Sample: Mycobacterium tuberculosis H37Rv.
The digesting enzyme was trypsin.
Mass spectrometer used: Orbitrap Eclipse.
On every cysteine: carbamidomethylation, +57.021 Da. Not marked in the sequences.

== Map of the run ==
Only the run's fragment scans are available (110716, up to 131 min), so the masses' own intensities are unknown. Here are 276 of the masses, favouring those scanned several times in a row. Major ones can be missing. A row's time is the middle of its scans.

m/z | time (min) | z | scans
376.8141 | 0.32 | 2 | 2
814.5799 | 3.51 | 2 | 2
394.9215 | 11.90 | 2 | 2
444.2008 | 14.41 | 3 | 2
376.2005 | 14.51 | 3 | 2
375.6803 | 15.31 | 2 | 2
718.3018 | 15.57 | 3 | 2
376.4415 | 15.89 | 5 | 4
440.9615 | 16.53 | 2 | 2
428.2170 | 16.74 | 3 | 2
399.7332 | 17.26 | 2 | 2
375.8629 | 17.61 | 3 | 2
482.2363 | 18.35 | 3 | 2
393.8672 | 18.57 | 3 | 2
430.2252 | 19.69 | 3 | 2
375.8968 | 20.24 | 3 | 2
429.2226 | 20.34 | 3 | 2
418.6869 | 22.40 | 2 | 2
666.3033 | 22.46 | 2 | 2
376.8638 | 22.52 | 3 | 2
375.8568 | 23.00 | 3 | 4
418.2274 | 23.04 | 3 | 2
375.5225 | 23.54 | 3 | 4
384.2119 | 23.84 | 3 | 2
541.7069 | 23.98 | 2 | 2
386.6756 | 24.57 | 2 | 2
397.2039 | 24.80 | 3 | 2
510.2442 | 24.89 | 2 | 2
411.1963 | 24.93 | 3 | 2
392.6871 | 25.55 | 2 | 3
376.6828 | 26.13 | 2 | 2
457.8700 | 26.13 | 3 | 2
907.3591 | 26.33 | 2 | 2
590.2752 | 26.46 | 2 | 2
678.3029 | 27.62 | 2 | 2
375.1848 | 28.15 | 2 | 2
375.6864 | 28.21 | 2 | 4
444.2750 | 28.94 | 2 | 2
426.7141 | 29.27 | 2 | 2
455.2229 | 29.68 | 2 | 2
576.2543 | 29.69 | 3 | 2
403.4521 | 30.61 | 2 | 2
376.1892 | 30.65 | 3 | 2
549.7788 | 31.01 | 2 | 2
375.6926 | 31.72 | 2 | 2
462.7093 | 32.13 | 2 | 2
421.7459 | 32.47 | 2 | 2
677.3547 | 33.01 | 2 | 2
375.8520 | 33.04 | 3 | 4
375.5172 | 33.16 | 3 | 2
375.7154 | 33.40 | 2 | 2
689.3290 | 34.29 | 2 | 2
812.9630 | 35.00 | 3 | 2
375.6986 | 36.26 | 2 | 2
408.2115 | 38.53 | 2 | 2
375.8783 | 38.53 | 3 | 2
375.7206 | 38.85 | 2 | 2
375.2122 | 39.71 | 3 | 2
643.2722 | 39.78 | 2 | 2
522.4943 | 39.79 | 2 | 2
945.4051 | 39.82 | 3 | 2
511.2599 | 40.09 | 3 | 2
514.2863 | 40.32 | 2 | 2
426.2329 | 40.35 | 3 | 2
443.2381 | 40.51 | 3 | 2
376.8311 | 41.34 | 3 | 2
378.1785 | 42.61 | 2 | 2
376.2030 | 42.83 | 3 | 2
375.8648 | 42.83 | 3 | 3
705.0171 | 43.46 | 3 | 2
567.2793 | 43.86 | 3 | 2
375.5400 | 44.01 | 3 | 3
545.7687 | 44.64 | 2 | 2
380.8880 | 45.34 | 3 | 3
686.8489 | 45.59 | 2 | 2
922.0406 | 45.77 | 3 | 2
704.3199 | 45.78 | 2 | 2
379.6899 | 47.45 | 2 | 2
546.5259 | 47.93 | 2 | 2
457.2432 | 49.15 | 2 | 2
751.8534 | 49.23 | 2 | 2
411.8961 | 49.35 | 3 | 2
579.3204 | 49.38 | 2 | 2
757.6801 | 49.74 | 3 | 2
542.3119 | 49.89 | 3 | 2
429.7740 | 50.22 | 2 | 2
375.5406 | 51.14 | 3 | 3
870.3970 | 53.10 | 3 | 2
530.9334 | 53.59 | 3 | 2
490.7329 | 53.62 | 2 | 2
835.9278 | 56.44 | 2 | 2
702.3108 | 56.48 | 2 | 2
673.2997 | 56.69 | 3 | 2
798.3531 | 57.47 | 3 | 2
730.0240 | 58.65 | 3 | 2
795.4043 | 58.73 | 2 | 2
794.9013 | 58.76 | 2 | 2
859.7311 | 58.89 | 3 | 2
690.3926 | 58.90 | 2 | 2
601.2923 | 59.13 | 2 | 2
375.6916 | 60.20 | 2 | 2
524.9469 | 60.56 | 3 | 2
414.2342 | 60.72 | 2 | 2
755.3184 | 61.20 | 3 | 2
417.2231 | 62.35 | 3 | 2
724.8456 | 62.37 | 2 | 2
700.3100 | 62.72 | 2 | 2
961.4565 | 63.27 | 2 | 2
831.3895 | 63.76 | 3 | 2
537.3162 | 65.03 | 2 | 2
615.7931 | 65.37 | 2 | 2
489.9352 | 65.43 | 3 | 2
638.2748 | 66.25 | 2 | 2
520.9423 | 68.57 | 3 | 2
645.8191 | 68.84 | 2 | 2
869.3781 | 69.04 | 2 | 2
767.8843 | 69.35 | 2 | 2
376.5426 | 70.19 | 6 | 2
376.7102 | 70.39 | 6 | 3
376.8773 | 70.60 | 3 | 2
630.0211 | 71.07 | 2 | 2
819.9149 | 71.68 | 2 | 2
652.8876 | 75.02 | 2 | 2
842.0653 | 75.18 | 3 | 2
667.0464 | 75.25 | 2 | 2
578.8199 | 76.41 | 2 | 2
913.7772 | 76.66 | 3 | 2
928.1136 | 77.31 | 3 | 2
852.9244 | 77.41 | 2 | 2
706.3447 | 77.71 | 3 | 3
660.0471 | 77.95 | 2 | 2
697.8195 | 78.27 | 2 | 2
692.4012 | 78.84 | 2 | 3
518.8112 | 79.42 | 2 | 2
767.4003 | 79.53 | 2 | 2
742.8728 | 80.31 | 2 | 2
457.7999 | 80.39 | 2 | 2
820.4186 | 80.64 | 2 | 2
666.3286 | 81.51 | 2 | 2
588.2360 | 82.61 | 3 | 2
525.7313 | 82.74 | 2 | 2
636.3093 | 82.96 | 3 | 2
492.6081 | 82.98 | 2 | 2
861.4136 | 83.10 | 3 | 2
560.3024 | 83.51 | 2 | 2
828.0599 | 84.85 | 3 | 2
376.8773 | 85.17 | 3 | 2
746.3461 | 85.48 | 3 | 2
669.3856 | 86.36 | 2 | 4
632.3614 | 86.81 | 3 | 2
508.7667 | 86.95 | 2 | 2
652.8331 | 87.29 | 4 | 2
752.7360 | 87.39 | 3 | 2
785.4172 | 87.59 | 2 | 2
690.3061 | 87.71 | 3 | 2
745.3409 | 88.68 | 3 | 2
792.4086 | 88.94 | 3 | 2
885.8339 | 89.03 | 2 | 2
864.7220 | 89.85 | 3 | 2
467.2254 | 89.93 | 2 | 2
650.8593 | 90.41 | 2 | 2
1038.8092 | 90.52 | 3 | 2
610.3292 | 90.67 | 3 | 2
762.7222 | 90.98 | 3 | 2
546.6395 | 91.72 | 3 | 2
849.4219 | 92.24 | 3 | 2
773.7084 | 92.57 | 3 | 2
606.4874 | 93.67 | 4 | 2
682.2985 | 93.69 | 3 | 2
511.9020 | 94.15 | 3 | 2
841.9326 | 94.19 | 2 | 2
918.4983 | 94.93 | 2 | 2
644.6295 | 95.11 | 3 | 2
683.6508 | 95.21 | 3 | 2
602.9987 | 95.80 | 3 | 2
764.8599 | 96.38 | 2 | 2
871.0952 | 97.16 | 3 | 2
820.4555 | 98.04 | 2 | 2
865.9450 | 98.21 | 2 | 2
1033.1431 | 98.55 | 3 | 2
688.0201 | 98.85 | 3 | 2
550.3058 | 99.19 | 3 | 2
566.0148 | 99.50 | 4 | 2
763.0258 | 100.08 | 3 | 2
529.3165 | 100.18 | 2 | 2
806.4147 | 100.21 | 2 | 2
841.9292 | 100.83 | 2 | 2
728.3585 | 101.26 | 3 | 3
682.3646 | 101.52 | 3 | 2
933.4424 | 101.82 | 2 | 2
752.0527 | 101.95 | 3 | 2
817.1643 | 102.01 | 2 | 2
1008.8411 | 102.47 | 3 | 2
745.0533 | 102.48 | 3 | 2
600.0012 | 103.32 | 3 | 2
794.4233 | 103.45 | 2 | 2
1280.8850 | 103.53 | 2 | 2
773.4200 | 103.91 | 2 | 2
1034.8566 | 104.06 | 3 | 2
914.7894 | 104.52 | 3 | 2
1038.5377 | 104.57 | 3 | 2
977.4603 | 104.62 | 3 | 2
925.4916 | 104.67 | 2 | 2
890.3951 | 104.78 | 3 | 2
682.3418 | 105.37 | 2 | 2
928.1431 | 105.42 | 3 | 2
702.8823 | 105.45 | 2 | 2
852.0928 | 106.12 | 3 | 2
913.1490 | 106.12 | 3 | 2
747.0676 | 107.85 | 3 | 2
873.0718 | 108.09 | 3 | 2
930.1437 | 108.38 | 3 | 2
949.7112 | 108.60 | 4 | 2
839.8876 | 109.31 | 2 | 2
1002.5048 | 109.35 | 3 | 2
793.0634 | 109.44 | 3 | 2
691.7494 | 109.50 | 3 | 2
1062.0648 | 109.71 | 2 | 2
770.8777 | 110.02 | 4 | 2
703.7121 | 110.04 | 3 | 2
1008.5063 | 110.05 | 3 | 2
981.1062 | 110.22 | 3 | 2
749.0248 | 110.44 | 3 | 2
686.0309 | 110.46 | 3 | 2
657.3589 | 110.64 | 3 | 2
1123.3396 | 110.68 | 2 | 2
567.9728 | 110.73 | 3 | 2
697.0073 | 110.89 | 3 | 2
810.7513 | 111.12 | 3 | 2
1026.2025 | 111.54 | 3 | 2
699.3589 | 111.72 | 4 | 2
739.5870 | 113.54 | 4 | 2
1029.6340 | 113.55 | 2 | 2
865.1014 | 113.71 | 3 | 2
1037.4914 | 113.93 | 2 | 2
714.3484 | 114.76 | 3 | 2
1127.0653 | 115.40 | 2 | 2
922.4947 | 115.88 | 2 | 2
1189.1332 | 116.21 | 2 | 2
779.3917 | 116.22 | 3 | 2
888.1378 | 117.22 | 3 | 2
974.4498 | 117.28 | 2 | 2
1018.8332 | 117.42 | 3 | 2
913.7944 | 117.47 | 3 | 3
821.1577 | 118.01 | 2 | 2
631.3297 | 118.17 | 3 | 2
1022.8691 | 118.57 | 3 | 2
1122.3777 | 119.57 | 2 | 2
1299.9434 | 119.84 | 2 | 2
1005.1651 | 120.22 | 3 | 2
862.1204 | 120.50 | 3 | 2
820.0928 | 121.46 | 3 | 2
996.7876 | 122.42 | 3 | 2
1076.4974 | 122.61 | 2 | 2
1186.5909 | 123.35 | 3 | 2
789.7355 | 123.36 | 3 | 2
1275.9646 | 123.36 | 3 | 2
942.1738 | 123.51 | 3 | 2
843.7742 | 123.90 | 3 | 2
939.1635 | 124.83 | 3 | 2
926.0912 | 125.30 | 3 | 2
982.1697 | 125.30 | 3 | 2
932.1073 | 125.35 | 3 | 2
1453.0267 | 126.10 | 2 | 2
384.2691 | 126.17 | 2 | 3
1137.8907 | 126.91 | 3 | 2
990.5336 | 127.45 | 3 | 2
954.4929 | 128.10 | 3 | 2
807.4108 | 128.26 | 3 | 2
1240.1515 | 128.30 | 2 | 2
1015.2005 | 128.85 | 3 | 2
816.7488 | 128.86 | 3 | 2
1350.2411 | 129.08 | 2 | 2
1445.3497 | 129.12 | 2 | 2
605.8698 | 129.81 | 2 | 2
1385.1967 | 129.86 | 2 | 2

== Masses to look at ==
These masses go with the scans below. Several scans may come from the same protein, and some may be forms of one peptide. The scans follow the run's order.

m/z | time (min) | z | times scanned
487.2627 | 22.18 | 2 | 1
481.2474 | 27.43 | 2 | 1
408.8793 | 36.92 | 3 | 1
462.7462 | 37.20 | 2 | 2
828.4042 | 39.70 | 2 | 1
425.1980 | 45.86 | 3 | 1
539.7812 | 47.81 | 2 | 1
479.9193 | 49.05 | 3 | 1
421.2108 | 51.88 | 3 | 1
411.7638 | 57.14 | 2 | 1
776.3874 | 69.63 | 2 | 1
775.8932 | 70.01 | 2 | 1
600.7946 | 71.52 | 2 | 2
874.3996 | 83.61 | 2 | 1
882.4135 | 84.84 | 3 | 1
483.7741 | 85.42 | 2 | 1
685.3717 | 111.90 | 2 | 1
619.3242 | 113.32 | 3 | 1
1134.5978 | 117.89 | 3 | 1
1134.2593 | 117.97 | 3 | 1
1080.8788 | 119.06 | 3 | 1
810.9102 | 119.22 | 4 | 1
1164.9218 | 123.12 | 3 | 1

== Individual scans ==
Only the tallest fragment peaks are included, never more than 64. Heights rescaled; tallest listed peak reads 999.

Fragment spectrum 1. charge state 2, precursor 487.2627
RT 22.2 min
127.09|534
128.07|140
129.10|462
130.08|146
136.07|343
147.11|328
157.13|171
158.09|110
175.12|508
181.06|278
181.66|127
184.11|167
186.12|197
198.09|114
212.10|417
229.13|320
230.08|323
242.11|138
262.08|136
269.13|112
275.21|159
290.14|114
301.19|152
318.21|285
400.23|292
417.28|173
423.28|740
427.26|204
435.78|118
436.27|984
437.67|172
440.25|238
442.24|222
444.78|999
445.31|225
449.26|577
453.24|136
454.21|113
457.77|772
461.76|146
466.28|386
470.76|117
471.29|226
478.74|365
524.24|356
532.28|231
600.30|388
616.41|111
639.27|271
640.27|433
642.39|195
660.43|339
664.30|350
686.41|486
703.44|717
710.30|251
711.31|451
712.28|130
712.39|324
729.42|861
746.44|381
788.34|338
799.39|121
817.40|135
Putative peptide: RGLDANTAR (prob. 0.90)
Assignments:
mz,ion
158.09,y1-NH3
175.12,y1
229.13,y2-NH3
442.24,b4
478.74,precursor-NH3 2+
532.28,y5
799.39,b8
817.40,y8

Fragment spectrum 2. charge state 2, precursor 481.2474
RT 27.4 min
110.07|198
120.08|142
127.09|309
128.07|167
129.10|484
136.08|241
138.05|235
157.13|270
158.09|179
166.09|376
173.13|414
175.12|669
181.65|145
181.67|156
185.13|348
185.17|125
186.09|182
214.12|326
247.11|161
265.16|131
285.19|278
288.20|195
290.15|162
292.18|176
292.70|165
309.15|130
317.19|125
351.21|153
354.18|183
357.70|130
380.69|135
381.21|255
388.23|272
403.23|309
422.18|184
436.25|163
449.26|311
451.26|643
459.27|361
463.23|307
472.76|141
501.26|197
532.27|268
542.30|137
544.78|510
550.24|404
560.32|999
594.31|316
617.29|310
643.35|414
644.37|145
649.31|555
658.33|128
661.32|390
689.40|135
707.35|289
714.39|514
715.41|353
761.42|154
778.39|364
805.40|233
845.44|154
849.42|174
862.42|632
Putative peptide: VGGVVQSCR (prob. 0.99)
Assignments:
mz,ion
129.10,a2
158.09,y1-NH3
175.12,y1
214.12,b3
422.18,y3
550.24,y4
649.31,y5
805.40,y7
862.42,y8
Likely co-fragmented peptide: LAAM[Oxidation]TAAAAR [z=2] - b2 185.13, y3 317.19, y4 388.23, y5 459.27, y6 560.32, y7 707.35, y8 778.39, y9 849.42

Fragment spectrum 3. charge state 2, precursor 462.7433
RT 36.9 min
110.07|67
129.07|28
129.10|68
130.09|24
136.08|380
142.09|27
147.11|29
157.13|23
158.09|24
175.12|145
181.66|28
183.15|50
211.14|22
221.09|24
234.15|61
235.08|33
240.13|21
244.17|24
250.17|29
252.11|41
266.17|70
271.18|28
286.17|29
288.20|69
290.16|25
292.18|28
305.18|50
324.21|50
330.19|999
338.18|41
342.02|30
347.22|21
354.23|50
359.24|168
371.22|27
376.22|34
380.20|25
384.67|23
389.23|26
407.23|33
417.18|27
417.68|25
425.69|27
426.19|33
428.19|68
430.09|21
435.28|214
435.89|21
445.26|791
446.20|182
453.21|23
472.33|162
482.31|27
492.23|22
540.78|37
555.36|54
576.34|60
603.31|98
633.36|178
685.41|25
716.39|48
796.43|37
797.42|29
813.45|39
Putative peptide: GAYGISAASK (prob. 0.99)
Assignments:
mz,ion
129.07,b2
129.10,y1-H2O
130.09,y1-NH3
136.08,Imm-Y
147.11,y1
234.15,y2
305.18,y3
376.22,y4
576.34,y6
633.36,y7
796.43,y8

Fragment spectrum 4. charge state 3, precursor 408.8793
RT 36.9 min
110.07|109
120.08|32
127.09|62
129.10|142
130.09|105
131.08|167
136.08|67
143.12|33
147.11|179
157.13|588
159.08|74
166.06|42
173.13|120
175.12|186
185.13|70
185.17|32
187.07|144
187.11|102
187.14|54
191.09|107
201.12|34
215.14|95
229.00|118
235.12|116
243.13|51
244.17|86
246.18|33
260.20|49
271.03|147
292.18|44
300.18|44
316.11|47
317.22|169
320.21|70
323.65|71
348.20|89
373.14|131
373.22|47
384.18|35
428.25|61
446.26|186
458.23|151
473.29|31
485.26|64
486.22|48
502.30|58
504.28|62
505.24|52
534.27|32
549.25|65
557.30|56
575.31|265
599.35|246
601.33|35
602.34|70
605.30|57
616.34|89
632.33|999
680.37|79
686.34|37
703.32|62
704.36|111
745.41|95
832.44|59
Putative peptide: SAPHADSIEAVK (prob. 0.99)
Assignments:
mz,ion
110.07,Imm-H
129.10,y1-H2O
130.09,y1-NH3
131.08,a2
147.11,y1
159.08,b2
246.18,y2
317.22,y3
428.25,y4-H2O
446.26,y4
485.26,y9 2+
832.44,y8

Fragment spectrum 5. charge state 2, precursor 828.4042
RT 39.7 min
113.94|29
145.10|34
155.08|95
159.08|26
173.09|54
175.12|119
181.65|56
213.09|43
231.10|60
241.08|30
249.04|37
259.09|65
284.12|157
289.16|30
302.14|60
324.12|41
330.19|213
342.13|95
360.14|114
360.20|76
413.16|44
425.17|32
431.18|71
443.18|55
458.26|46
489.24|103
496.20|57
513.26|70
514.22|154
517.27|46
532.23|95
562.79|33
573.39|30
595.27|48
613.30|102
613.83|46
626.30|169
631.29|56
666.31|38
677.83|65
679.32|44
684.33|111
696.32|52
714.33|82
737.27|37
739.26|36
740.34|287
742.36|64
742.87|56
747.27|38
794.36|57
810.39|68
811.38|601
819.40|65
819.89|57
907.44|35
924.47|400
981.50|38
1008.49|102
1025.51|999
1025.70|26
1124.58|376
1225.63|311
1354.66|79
Putative peptide: ATEETVTLANHEANR (prob. 0.99)
Assignments:
mz,ion
145.10,a2
155.08,b2-H2O
173.09,b2
175.12,y1
213.09,int. TE-H2O
231.10,int. TE
241.08,int. EE-H2O
259.09,int. EE
284.12,b3-H2O
289.16,y2
302.14,b3
342.13,int. TEE-H2O
360.14,int. TEE
360.20,y3
413.16,b4-H2O
431.18,b4
489.24,y4
513.26,y9 2+
514.22,b5-H2O
532.23,b5
562.79,y10 2+
626.30,y5
631.29,b6
677.83,y12 2+
684.33,b13 2+
714.33,b7-H2O
740.34,y6
742.36,y13 2+
794.36,y7-NH3
811.38,y7
819.40,precursor-H2O 2+
819.89,precursor-NH3 2+
907.44,y8-NH3
924.47,y8
1008.49,y9-NH3
1025.51,y9
1124.58,y10
1225.63,y11
1354.66,y12

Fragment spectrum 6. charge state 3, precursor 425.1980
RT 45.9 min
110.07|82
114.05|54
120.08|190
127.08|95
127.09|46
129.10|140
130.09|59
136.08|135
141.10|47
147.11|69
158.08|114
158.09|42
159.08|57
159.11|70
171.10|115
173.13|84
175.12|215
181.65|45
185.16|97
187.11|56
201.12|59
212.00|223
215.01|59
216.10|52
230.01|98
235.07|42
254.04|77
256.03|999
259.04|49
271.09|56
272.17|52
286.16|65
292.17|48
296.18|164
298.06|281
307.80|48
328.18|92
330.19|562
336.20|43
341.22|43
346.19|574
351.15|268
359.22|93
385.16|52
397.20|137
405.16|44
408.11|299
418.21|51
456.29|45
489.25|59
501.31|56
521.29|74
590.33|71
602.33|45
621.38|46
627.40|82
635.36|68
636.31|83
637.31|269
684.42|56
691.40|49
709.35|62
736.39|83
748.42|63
Putative peptide: unassigned

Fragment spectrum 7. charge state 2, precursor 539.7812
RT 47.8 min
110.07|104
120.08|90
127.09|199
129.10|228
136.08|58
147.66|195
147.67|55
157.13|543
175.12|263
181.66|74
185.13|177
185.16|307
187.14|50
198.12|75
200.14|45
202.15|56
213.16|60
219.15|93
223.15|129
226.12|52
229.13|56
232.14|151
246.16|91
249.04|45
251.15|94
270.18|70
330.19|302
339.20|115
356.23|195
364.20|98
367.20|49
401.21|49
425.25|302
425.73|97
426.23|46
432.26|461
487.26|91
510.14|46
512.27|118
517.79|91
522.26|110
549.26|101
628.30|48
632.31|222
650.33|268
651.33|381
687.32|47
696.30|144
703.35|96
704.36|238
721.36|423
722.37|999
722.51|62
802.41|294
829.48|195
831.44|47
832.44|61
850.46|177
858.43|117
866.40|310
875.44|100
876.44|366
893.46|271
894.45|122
Putative peptide: IVGLM[Oxidation]TTDGR (prob. 0.90)
Assignments:
mz,ion
175.12,y1
185.16,a2
213.16,b2
232.14,y2
270.18,b3
549.26,y5
696.30,y6
802.41,y8-CH4SO
866.40,y8

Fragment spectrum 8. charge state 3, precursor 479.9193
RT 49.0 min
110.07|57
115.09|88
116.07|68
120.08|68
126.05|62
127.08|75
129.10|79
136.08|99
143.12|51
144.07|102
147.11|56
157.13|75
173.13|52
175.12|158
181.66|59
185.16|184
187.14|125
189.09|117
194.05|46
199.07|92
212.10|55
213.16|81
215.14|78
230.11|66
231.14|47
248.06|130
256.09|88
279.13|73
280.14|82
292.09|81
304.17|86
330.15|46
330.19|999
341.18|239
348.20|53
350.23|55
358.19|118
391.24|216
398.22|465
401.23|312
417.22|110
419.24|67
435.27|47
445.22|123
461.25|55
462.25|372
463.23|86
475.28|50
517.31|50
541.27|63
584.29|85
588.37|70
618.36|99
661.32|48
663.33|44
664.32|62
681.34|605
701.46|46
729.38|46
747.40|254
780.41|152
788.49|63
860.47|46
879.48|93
Putative peptide: DTGATLVVPGSHQR (prob. 0.90)
Assignments:
mz,ion
110.07,Imm-H
175.12,y1
189.09,a2
199.07,b2-H2O
212.10,int. TGA-H2O
230.11,int. TGA
256.09,b3-H2O
341.18,y6 2+
541.27,b6-H2O
584.29,y5
663.33,y6-H2O
664.32,y6-NH3
681.34,y6
780.41,y7
879.48,y8

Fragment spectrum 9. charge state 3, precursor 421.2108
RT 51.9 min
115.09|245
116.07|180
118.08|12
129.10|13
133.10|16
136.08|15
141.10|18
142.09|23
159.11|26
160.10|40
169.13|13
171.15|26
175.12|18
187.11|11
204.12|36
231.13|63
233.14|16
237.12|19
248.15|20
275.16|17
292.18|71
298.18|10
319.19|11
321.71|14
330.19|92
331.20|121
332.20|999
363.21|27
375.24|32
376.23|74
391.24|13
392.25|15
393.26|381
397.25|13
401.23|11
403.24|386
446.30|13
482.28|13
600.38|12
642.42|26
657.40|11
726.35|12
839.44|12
Putative peptide: GTTYLEDGLHR (prob. 0.90)
Assignments:
mz,ion
136.08,Imm-Y
175.12,y1
482.28,y4
726.35,y6
839.44,y7

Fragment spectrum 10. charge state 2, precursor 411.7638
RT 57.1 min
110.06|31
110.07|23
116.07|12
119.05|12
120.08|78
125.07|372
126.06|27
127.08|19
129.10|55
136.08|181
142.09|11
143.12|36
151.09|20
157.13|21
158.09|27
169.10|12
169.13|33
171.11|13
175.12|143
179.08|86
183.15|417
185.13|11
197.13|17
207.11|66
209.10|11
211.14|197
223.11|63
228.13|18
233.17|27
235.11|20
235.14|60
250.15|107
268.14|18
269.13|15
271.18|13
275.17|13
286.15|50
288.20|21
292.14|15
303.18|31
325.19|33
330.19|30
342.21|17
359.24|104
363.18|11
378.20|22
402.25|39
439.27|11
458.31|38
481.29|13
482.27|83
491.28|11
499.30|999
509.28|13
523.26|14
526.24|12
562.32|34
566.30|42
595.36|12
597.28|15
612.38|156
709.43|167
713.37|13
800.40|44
Putative peptide: LPIPVQR (prob. 0.99)
Assignments:
mz,ion
158.09,y1-NH3
169.13,int. PV-CO
175.12,y1
183.15,a2
197.13,int. PV
211.14,b2
228.13,int. VQ
250.15,y4 2+
286.15,y2-NH3
303.18,y2
325.19,int. PVQ
402.25,y3
481.29,y4-H2O
482.27,y4-NH3
499.30,y4
595.36,y5-NH3
612.38,y5
709.43,y6

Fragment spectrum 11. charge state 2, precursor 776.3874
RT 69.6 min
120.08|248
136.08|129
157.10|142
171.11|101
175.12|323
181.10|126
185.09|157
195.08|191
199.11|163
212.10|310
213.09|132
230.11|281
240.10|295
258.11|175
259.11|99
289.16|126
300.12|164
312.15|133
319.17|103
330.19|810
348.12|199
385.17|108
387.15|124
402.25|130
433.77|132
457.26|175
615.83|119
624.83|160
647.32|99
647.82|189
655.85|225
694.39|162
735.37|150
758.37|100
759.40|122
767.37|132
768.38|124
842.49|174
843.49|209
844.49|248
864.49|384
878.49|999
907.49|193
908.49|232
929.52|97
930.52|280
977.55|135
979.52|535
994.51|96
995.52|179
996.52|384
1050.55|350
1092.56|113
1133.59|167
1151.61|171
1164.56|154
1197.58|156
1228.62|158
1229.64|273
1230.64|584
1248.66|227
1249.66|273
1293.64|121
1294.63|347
Putative peptide: DSTPTAN[Deamidated]GIYIVGSR (prob. 0.99)
Assignments:
mz,ion
136.08,Imm-Y
175.12,y1
319.17,y3
385.17,int. PTAN[Deamidated]
615.83,y12-H2O 2+
624.83,y12 2+
694.39,y6
864.49,y8
979.52,y9
1050.55,y10
1133.59,y11-H2O
1151.61,y11
1230.64,y12-H2O
1248.66,y12
1249.66,y12 isotope

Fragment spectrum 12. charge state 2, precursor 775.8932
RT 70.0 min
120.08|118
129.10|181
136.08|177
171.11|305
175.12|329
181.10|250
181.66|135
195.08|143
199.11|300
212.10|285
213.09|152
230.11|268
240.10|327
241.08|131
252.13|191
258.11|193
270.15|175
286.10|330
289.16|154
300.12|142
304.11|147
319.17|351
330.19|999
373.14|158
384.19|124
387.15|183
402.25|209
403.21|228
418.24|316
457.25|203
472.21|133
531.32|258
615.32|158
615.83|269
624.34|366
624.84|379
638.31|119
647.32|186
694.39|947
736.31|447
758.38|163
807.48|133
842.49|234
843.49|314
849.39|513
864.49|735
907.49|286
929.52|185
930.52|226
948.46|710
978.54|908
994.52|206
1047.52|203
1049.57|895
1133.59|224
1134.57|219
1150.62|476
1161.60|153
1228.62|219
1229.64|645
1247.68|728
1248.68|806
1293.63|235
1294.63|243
Against scan 11, the neutral mass is about 0.99 Da lighter. Shared peaks include scan 11's y1, y3, y6 and y8. Moved by the same mass, divided by the ion's charge: scan 11's y9 to 978.54, y10 to 1049.57, y11 to 1150.62, y12 to 1247.68, y12 2+ to 624.34.
Putative peptide: DSTPTANGIYIVGSR (prob. 0.99)
Assignments:
mz,ion
136.08,Imm-Y
175.12,y1
252.13,int. PTA-H2O
270.15,int. PTA
286.10,b3-H2O
304.11,b3
319.17,y3
384.19,int. PTAN
418.24,y4
531.32,y5
615.83,y12-NH3 2+
624.34,y12 2+
624.84,y12 2+ isotope
694.39,y6
807.48,y7
864.49,y8
978.54,y9
1049.57,y10
1133.59,y11-NH3
1150.62,y11
1247.68,y12
1248.68,y12 isotope

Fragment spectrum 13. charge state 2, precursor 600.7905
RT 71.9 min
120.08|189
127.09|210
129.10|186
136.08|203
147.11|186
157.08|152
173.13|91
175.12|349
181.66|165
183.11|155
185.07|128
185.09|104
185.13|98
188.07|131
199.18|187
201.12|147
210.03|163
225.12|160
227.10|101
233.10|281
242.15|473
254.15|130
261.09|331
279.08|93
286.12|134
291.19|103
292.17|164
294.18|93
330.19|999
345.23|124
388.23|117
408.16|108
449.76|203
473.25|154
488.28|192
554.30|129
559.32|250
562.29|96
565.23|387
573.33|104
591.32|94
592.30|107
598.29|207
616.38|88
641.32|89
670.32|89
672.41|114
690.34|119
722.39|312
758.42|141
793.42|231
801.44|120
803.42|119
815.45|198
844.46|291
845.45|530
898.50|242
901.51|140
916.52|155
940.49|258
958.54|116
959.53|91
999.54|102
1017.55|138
Putative peptide: MEFAYAGGGLGK (prob. 0.99)
Assignments:
mz,ion
120.08,Imm-F
129.10,y1-H2O
136.08,Imm-Y
147.11,y1
233.10,a2
261.09,b2
408.16,b3
488.28,y6
559.32,y7
722.39,y8
793.42,y9
940.49,y10
Likely co-fragmented peptide: VTTPEVLDVAR [z=2] - y1 175.12, b2 201.12, y3 345.23, y5 573.33, y6 672.41, y8 898.50

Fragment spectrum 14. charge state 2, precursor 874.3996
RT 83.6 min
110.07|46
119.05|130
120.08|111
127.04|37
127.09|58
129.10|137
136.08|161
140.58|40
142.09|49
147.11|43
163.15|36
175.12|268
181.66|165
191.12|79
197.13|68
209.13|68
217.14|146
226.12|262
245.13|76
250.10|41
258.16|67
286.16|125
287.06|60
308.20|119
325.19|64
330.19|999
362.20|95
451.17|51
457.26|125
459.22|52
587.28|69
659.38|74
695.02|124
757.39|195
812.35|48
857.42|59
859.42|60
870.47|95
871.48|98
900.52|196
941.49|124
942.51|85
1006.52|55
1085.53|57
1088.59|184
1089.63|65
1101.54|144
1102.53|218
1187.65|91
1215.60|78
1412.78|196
Putative peptide: no peptide assigned

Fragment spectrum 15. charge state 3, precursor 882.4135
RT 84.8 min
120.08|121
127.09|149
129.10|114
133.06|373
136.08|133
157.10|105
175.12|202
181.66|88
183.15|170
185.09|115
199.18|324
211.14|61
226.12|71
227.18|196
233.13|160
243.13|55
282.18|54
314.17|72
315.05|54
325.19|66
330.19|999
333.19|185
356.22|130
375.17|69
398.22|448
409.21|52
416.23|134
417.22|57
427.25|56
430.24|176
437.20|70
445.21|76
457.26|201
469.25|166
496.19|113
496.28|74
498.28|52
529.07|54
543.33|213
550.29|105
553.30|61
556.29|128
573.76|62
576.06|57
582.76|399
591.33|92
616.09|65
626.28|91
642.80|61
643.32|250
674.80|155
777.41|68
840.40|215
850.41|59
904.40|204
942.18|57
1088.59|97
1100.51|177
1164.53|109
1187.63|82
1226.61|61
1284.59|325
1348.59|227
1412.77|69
Putative peptide: unidentified

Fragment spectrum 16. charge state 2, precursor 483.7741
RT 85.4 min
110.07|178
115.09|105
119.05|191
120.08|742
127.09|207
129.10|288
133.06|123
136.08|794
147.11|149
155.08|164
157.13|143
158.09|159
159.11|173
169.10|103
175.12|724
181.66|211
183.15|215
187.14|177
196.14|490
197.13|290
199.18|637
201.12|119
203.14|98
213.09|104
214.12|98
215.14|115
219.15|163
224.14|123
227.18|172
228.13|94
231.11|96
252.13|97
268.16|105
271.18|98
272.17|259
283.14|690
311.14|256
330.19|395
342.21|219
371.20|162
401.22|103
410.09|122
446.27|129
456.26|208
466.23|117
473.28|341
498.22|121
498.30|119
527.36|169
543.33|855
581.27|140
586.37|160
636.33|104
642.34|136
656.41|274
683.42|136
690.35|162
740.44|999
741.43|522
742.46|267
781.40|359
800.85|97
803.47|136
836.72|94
Putative peptide: YFLPLGTR (prob. 0.99)
Assignments:
mz,ion
120.08,Imm-F
136.08,Imm-Y
158.09,y1-NH3
175.12,y1
268.16,int. PLG
272.17,y5 2+
283.14,a2
311.14,b2
446.27,y4
543.33,y5
656.41,y6
803.47,y7

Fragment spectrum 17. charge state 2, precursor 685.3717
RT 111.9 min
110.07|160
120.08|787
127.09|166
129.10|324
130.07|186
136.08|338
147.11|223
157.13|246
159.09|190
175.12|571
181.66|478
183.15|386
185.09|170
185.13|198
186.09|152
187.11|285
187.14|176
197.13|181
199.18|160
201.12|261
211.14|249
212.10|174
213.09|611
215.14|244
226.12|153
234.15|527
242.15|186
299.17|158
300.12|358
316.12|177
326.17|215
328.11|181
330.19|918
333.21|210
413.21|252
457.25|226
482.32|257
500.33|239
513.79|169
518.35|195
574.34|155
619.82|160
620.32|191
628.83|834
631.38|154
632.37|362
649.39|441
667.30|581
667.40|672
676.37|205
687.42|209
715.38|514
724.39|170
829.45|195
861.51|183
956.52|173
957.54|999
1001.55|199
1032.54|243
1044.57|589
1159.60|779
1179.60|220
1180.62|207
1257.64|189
Putative peptide: LPDSPLDWLVSK (prob. 0.99)
Assignments:
mz,ion
129.10,y1-H2O
147.11,y1
159.09,Imm-W
183.15,a2
211.14,b2
234.15,y2
300.12,int. PDS
326.17,b3
333.21,y3
413.21,b4
513.79,y9-H2O 2+
619.82,y11-H2O 2+
620.32,y11-NH3 2+
628.83,y11 2+
632.37,y5
676.37,precursor-H2O 2+
957.54,y8
1044.57,y9
1159.60,y10

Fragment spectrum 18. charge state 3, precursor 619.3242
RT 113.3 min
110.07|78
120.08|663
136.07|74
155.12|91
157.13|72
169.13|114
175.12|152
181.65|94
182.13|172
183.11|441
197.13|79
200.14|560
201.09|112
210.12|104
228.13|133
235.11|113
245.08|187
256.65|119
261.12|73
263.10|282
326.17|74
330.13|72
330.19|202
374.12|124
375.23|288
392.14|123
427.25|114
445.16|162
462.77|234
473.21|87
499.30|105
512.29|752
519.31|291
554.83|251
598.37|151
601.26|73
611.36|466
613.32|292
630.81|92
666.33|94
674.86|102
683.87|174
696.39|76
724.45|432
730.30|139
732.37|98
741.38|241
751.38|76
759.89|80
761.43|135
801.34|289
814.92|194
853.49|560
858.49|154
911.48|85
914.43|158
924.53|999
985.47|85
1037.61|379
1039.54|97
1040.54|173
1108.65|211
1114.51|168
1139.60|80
Putative peptide: QVFDEEALAELVHSIR (prob. 0.99)
Assignments:
mz,ion
110.07,Imm-H
120.08,Imm-F
175.12,y1
200.14,a2
201.09,int. EA
210.12,b2-H2O
228.13,b2
235.11,int. FD-CO
245.08,int. DE
256.65,y4 2+
263.10,int. FD
330.13,int. EEA
374.12,int. DEE
375.23,y3
392.14,int. FDE
427.25,y7 2+
445.16,int. DEEA
462.77,y8 2+
473.21,b4-NH3
512.29,y4
519.31,y9 2+
554.83,y10 2+
601.26,b5-H2O
611.36,y5
613.32,precursor-H2O 3+
683.87,y12 2+
724.45,y6
730.30,b6-H2O
741.38,y13 2+
801.34,b7-H2O
814.92,y14 2+
853.49,y7
914.43,b8-H2O
924.53,y8
985.47,b9-H2O
1037.61,y9
1108.65,y10
1114.51,b10-H2O

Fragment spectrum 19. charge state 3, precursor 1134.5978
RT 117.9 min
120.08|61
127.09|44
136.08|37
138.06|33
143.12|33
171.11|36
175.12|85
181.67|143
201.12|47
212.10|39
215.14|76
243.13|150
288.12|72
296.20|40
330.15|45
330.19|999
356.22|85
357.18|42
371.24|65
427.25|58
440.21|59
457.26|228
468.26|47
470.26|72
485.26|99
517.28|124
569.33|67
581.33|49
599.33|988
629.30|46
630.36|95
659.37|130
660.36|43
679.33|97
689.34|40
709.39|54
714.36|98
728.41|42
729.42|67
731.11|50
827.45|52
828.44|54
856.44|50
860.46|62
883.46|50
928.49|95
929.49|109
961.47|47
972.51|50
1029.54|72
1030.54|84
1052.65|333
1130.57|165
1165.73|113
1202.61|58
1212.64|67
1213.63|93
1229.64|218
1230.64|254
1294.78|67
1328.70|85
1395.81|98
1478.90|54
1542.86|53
Putative peptide: ELLELFNIDEQTLNTQGLVVTTTIDPQAQR selected as M+2 (prob. 0.85)
Assignments:
mz,ion
120.08,Imm-F
175.12,y1
215.14,a2
243.13,b2
356.22,b3
485.26,b4
599.33,y5
714.36,y6
827.45,y7
928.49,y8
929.49,y8 isotope
1029.54,y9
1030.54,y9 isotope
1130.57,y10
1212.64,y11-NH3
1229.64,y11
1230.64,y11 isotope
1328.70,y12

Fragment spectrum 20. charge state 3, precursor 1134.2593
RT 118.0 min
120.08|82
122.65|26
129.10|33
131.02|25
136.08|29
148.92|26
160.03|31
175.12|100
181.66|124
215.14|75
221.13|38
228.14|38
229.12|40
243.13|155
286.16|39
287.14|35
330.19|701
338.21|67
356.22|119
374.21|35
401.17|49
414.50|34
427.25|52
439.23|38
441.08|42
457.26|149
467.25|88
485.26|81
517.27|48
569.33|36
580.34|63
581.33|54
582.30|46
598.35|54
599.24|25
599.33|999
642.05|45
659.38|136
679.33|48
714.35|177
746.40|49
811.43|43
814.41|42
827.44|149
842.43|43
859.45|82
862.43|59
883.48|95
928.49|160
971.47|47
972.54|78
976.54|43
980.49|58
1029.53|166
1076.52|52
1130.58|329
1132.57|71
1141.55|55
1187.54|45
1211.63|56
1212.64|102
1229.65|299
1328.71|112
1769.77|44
Putative peptide: ELLELFNIDEQTLNTQGLVVTTTIDPQAQR selected as M+1 (prob. 0.90); alternatively ELLELFNIDEQTLN[Deamidated]TQGLVVTTTIDPQAQR (prob. 0.05)
Assignments for the first candidate:
mz,ion
120.08,Imm-F
175.12,y1
215.14,a2
228.14,int. NI
229.12,int. ID
243.13,b2
287.14,int. TQG
338.21,b3-H2O
356.22,b3
374.21,y3
467.25,b4-H2O
485.26,b4
580.34,b5-H2O
582.30,y5-NH3
598.35,b5
599.33,y5
714.35,y6
827.44,y7
842.43,b7-NH3
859.45,b7
928.49,y8
972.54,b8
1029.53,y9
1130.58,y10
1211.63,y11-H2O
1212.64,y11-NH3
1229.65,y11
1328.71,y12

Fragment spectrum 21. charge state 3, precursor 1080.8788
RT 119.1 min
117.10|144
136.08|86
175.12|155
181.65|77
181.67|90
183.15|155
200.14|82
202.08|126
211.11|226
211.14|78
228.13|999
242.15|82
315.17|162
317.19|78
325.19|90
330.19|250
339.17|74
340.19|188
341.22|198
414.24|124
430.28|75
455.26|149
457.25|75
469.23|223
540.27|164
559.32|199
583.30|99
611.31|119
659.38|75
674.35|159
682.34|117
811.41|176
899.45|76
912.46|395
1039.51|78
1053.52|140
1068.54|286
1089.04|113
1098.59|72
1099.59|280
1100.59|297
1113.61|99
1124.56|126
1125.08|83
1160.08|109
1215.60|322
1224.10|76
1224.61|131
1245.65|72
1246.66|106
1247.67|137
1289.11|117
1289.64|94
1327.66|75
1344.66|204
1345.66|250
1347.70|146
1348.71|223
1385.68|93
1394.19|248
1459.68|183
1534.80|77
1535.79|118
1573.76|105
Putative peptide: VQLNPLEEAAAYQQLLDEFGVTHDELAAR (prob. 0.99)
Assignments:
mz,ion
136.08,Imm-Y
175.12,y1
183.15,int. PL-CO
200.14,a2
211.11,b2-NH3
211.14,int. PL
228.13,b2
242.15,int. QL
317.19,y3
325.19,int. LNP
340.19,int. PLE
341.22,b3
430.28,y4
455.26,b4
469.23,int. PLEE
540.27,int. PLEEA
559.32,y5
611.31,int. PLEEAA
674.35,y6
811.41,y7
912.46,y8
1068.54,y10
1215.60,y11
1224.10,y22 2+
1224.61,y22 2+ isotope
1344.66,y12
1345.66,y12 isotope
1459.68,y13

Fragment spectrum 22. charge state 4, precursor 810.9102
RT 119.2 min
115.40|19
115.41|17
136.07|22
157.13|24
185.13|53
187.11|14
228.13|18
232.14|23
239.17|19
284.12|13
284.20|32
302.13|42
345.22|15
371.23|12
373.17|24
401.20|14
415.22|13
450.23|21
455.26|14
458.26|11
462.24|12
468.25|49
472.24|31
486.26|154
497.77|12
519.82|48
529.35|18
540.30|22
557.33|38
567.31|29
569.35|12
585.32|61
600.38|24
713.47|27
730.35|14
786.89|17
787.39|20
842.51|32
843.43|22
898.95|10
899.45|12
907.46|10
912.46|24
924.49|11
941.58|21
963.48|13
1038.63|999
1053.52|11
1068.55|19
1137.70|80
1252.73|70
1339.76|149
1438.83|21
Same neutral mass as scan 21, in a different charge state and at about the same time. The peaks in common include scan 21's b2, b4, y8 and y10.
Putative peptide: VQLNPLEEAAAYQQLLDEFGVTHDELAAR (prob. 0.90)
Assignments:
mz,ion
136.07,Imm-Y
228.13,b2
455.26,b4
730.35,y13 2+
786.89,y14 2+
787.39,y14 2+ isotope
843.43,y15 2+
898.95,y16-NH3 2+
899.45,y16-NH3 2+ isotope
907.46,y16 2+
912.46,y8
1068.55,y10

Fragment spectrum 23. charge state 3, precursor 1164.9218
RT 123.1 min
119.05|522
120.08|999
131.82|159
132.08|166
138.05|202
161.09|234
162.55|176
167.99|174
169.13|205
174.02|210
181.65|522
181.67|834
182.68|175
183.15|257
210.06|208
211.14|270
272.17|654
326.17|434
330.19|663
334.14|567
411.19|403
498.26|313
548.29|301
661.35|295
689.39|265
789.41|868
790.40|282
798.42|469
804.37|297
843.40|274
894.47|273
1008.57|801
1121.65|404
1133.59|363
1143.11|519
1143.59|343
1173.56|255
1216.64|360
Putative peptide: ADFAPVELAM[Oxidation]FPLESAPLPDEDLPLHIFEPR (prob. 0.90)
Assignments:
mz,ion
120.08,Imm-F
183.15,int. PL-CO
211.14,int. PL
272.17,y2
326.17,int. PVE
334.14,b3
498.26,int. PLESA
548.29,y4
789.41,y13 2+
798.42,y6
894.47,y15 2+
1008.57,y8
1121.65,y9
1143.11,y20 2+
1143.59,precursor-CH4SO 3+
1216.64,y21 2+

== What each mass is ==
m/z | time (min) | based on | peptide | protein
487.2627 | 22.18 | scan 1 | RGLDANTAR | Probable methyltransferase (Q50584)
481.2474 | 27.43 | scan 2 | VGGVVQSCR | Rv3364c
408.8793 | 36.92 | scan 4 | SAPHADSIEAVK | ponA1
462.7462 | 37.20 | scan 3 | GAYGISAASK | ponA1
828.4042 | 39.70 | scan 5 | ATEETVTLANHEANR | parB
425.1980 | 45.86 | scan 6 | not assigned | -
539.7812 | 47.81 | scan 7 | IVGLM[Oxidation]TTDGR | parB
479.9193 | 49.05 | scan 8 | DTGATLVVPGSHQR | Rv1501
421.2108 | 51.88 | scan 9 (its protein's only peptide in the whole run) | GTTYLEDGLHR | Type II toxin-antitoxin system VapB family antitoxin (O05823) (rests on one peptide)
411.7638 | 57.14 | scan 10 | LPIPVQR | parB
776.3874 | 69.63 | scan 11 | DSTPTAN[Deamidated]GIYIVGSR | ldtB
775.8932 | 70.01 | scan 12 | DSTPTANGIYIVGSR | ldtB
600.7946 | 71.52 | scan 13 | MEFAYAGGGLGK | atsD
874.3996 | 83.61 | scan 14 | not assigned | -
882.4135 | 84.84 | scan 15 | not assigned | -
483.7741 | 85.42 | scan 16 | YFLPLGTR | Probable methyltransferase (Q50584)
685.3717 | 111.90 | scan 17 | LPDSPLDWLVSK | Rv3364c
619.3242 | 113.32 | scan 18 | QVFDEEALAELVHSIR | parB
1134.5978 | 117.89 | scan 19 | ELLELFNIDEQTLNTQGLVVTTTIDPQAQR selected as M+2 | ponA1
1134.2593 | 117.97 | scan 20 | ELLELFNIDEQTLNTQGLVVTTTIDPQAQR selected as M+1 | ponA1
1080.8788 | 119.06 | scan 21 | VQLNPLEEAAAYQQLLDEFGVTHDELAAR | parB
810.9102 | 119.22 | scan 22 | VQLNPLEEAAAYQQLLDEFGVTHDELAAR | parB
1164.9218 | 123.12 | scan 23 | ADFAPVELAM[Oxidation]FPLESAPLPDEDLPLHIFEPR | Lon N-terminal domain-containing protein (P96280)

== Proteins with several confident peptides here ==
- Scans 1 and 16: 2 peptides of Probable methyltransferase (Rv1523, Q50584). These scans cover residues 106-113 and 295-303 of its 347 residues.
- Scans 2 and 17: 2 peptides of Serine protease inhibitor Rv3364c (Rv3364c, O50393). These scans cover residues 5-16 and 121-129 of its 130 residues.
- Scans 3, 4, 19 and 20: 3 peptides of Penicillin-binding protein 1A (ponA1, P71707). These scans cover residues 45-56, 302-311 and 404-433 of its 820 residues.
- Scans 5, 7, 10, 18, 21 and 22: 5 peptides of Probable chromosome-partitioning protein ParB (parB, P9WIJ9). These scans cover residues 77-92, 158-186, 203-209, 250-264 and 326-335 of its 344 residues.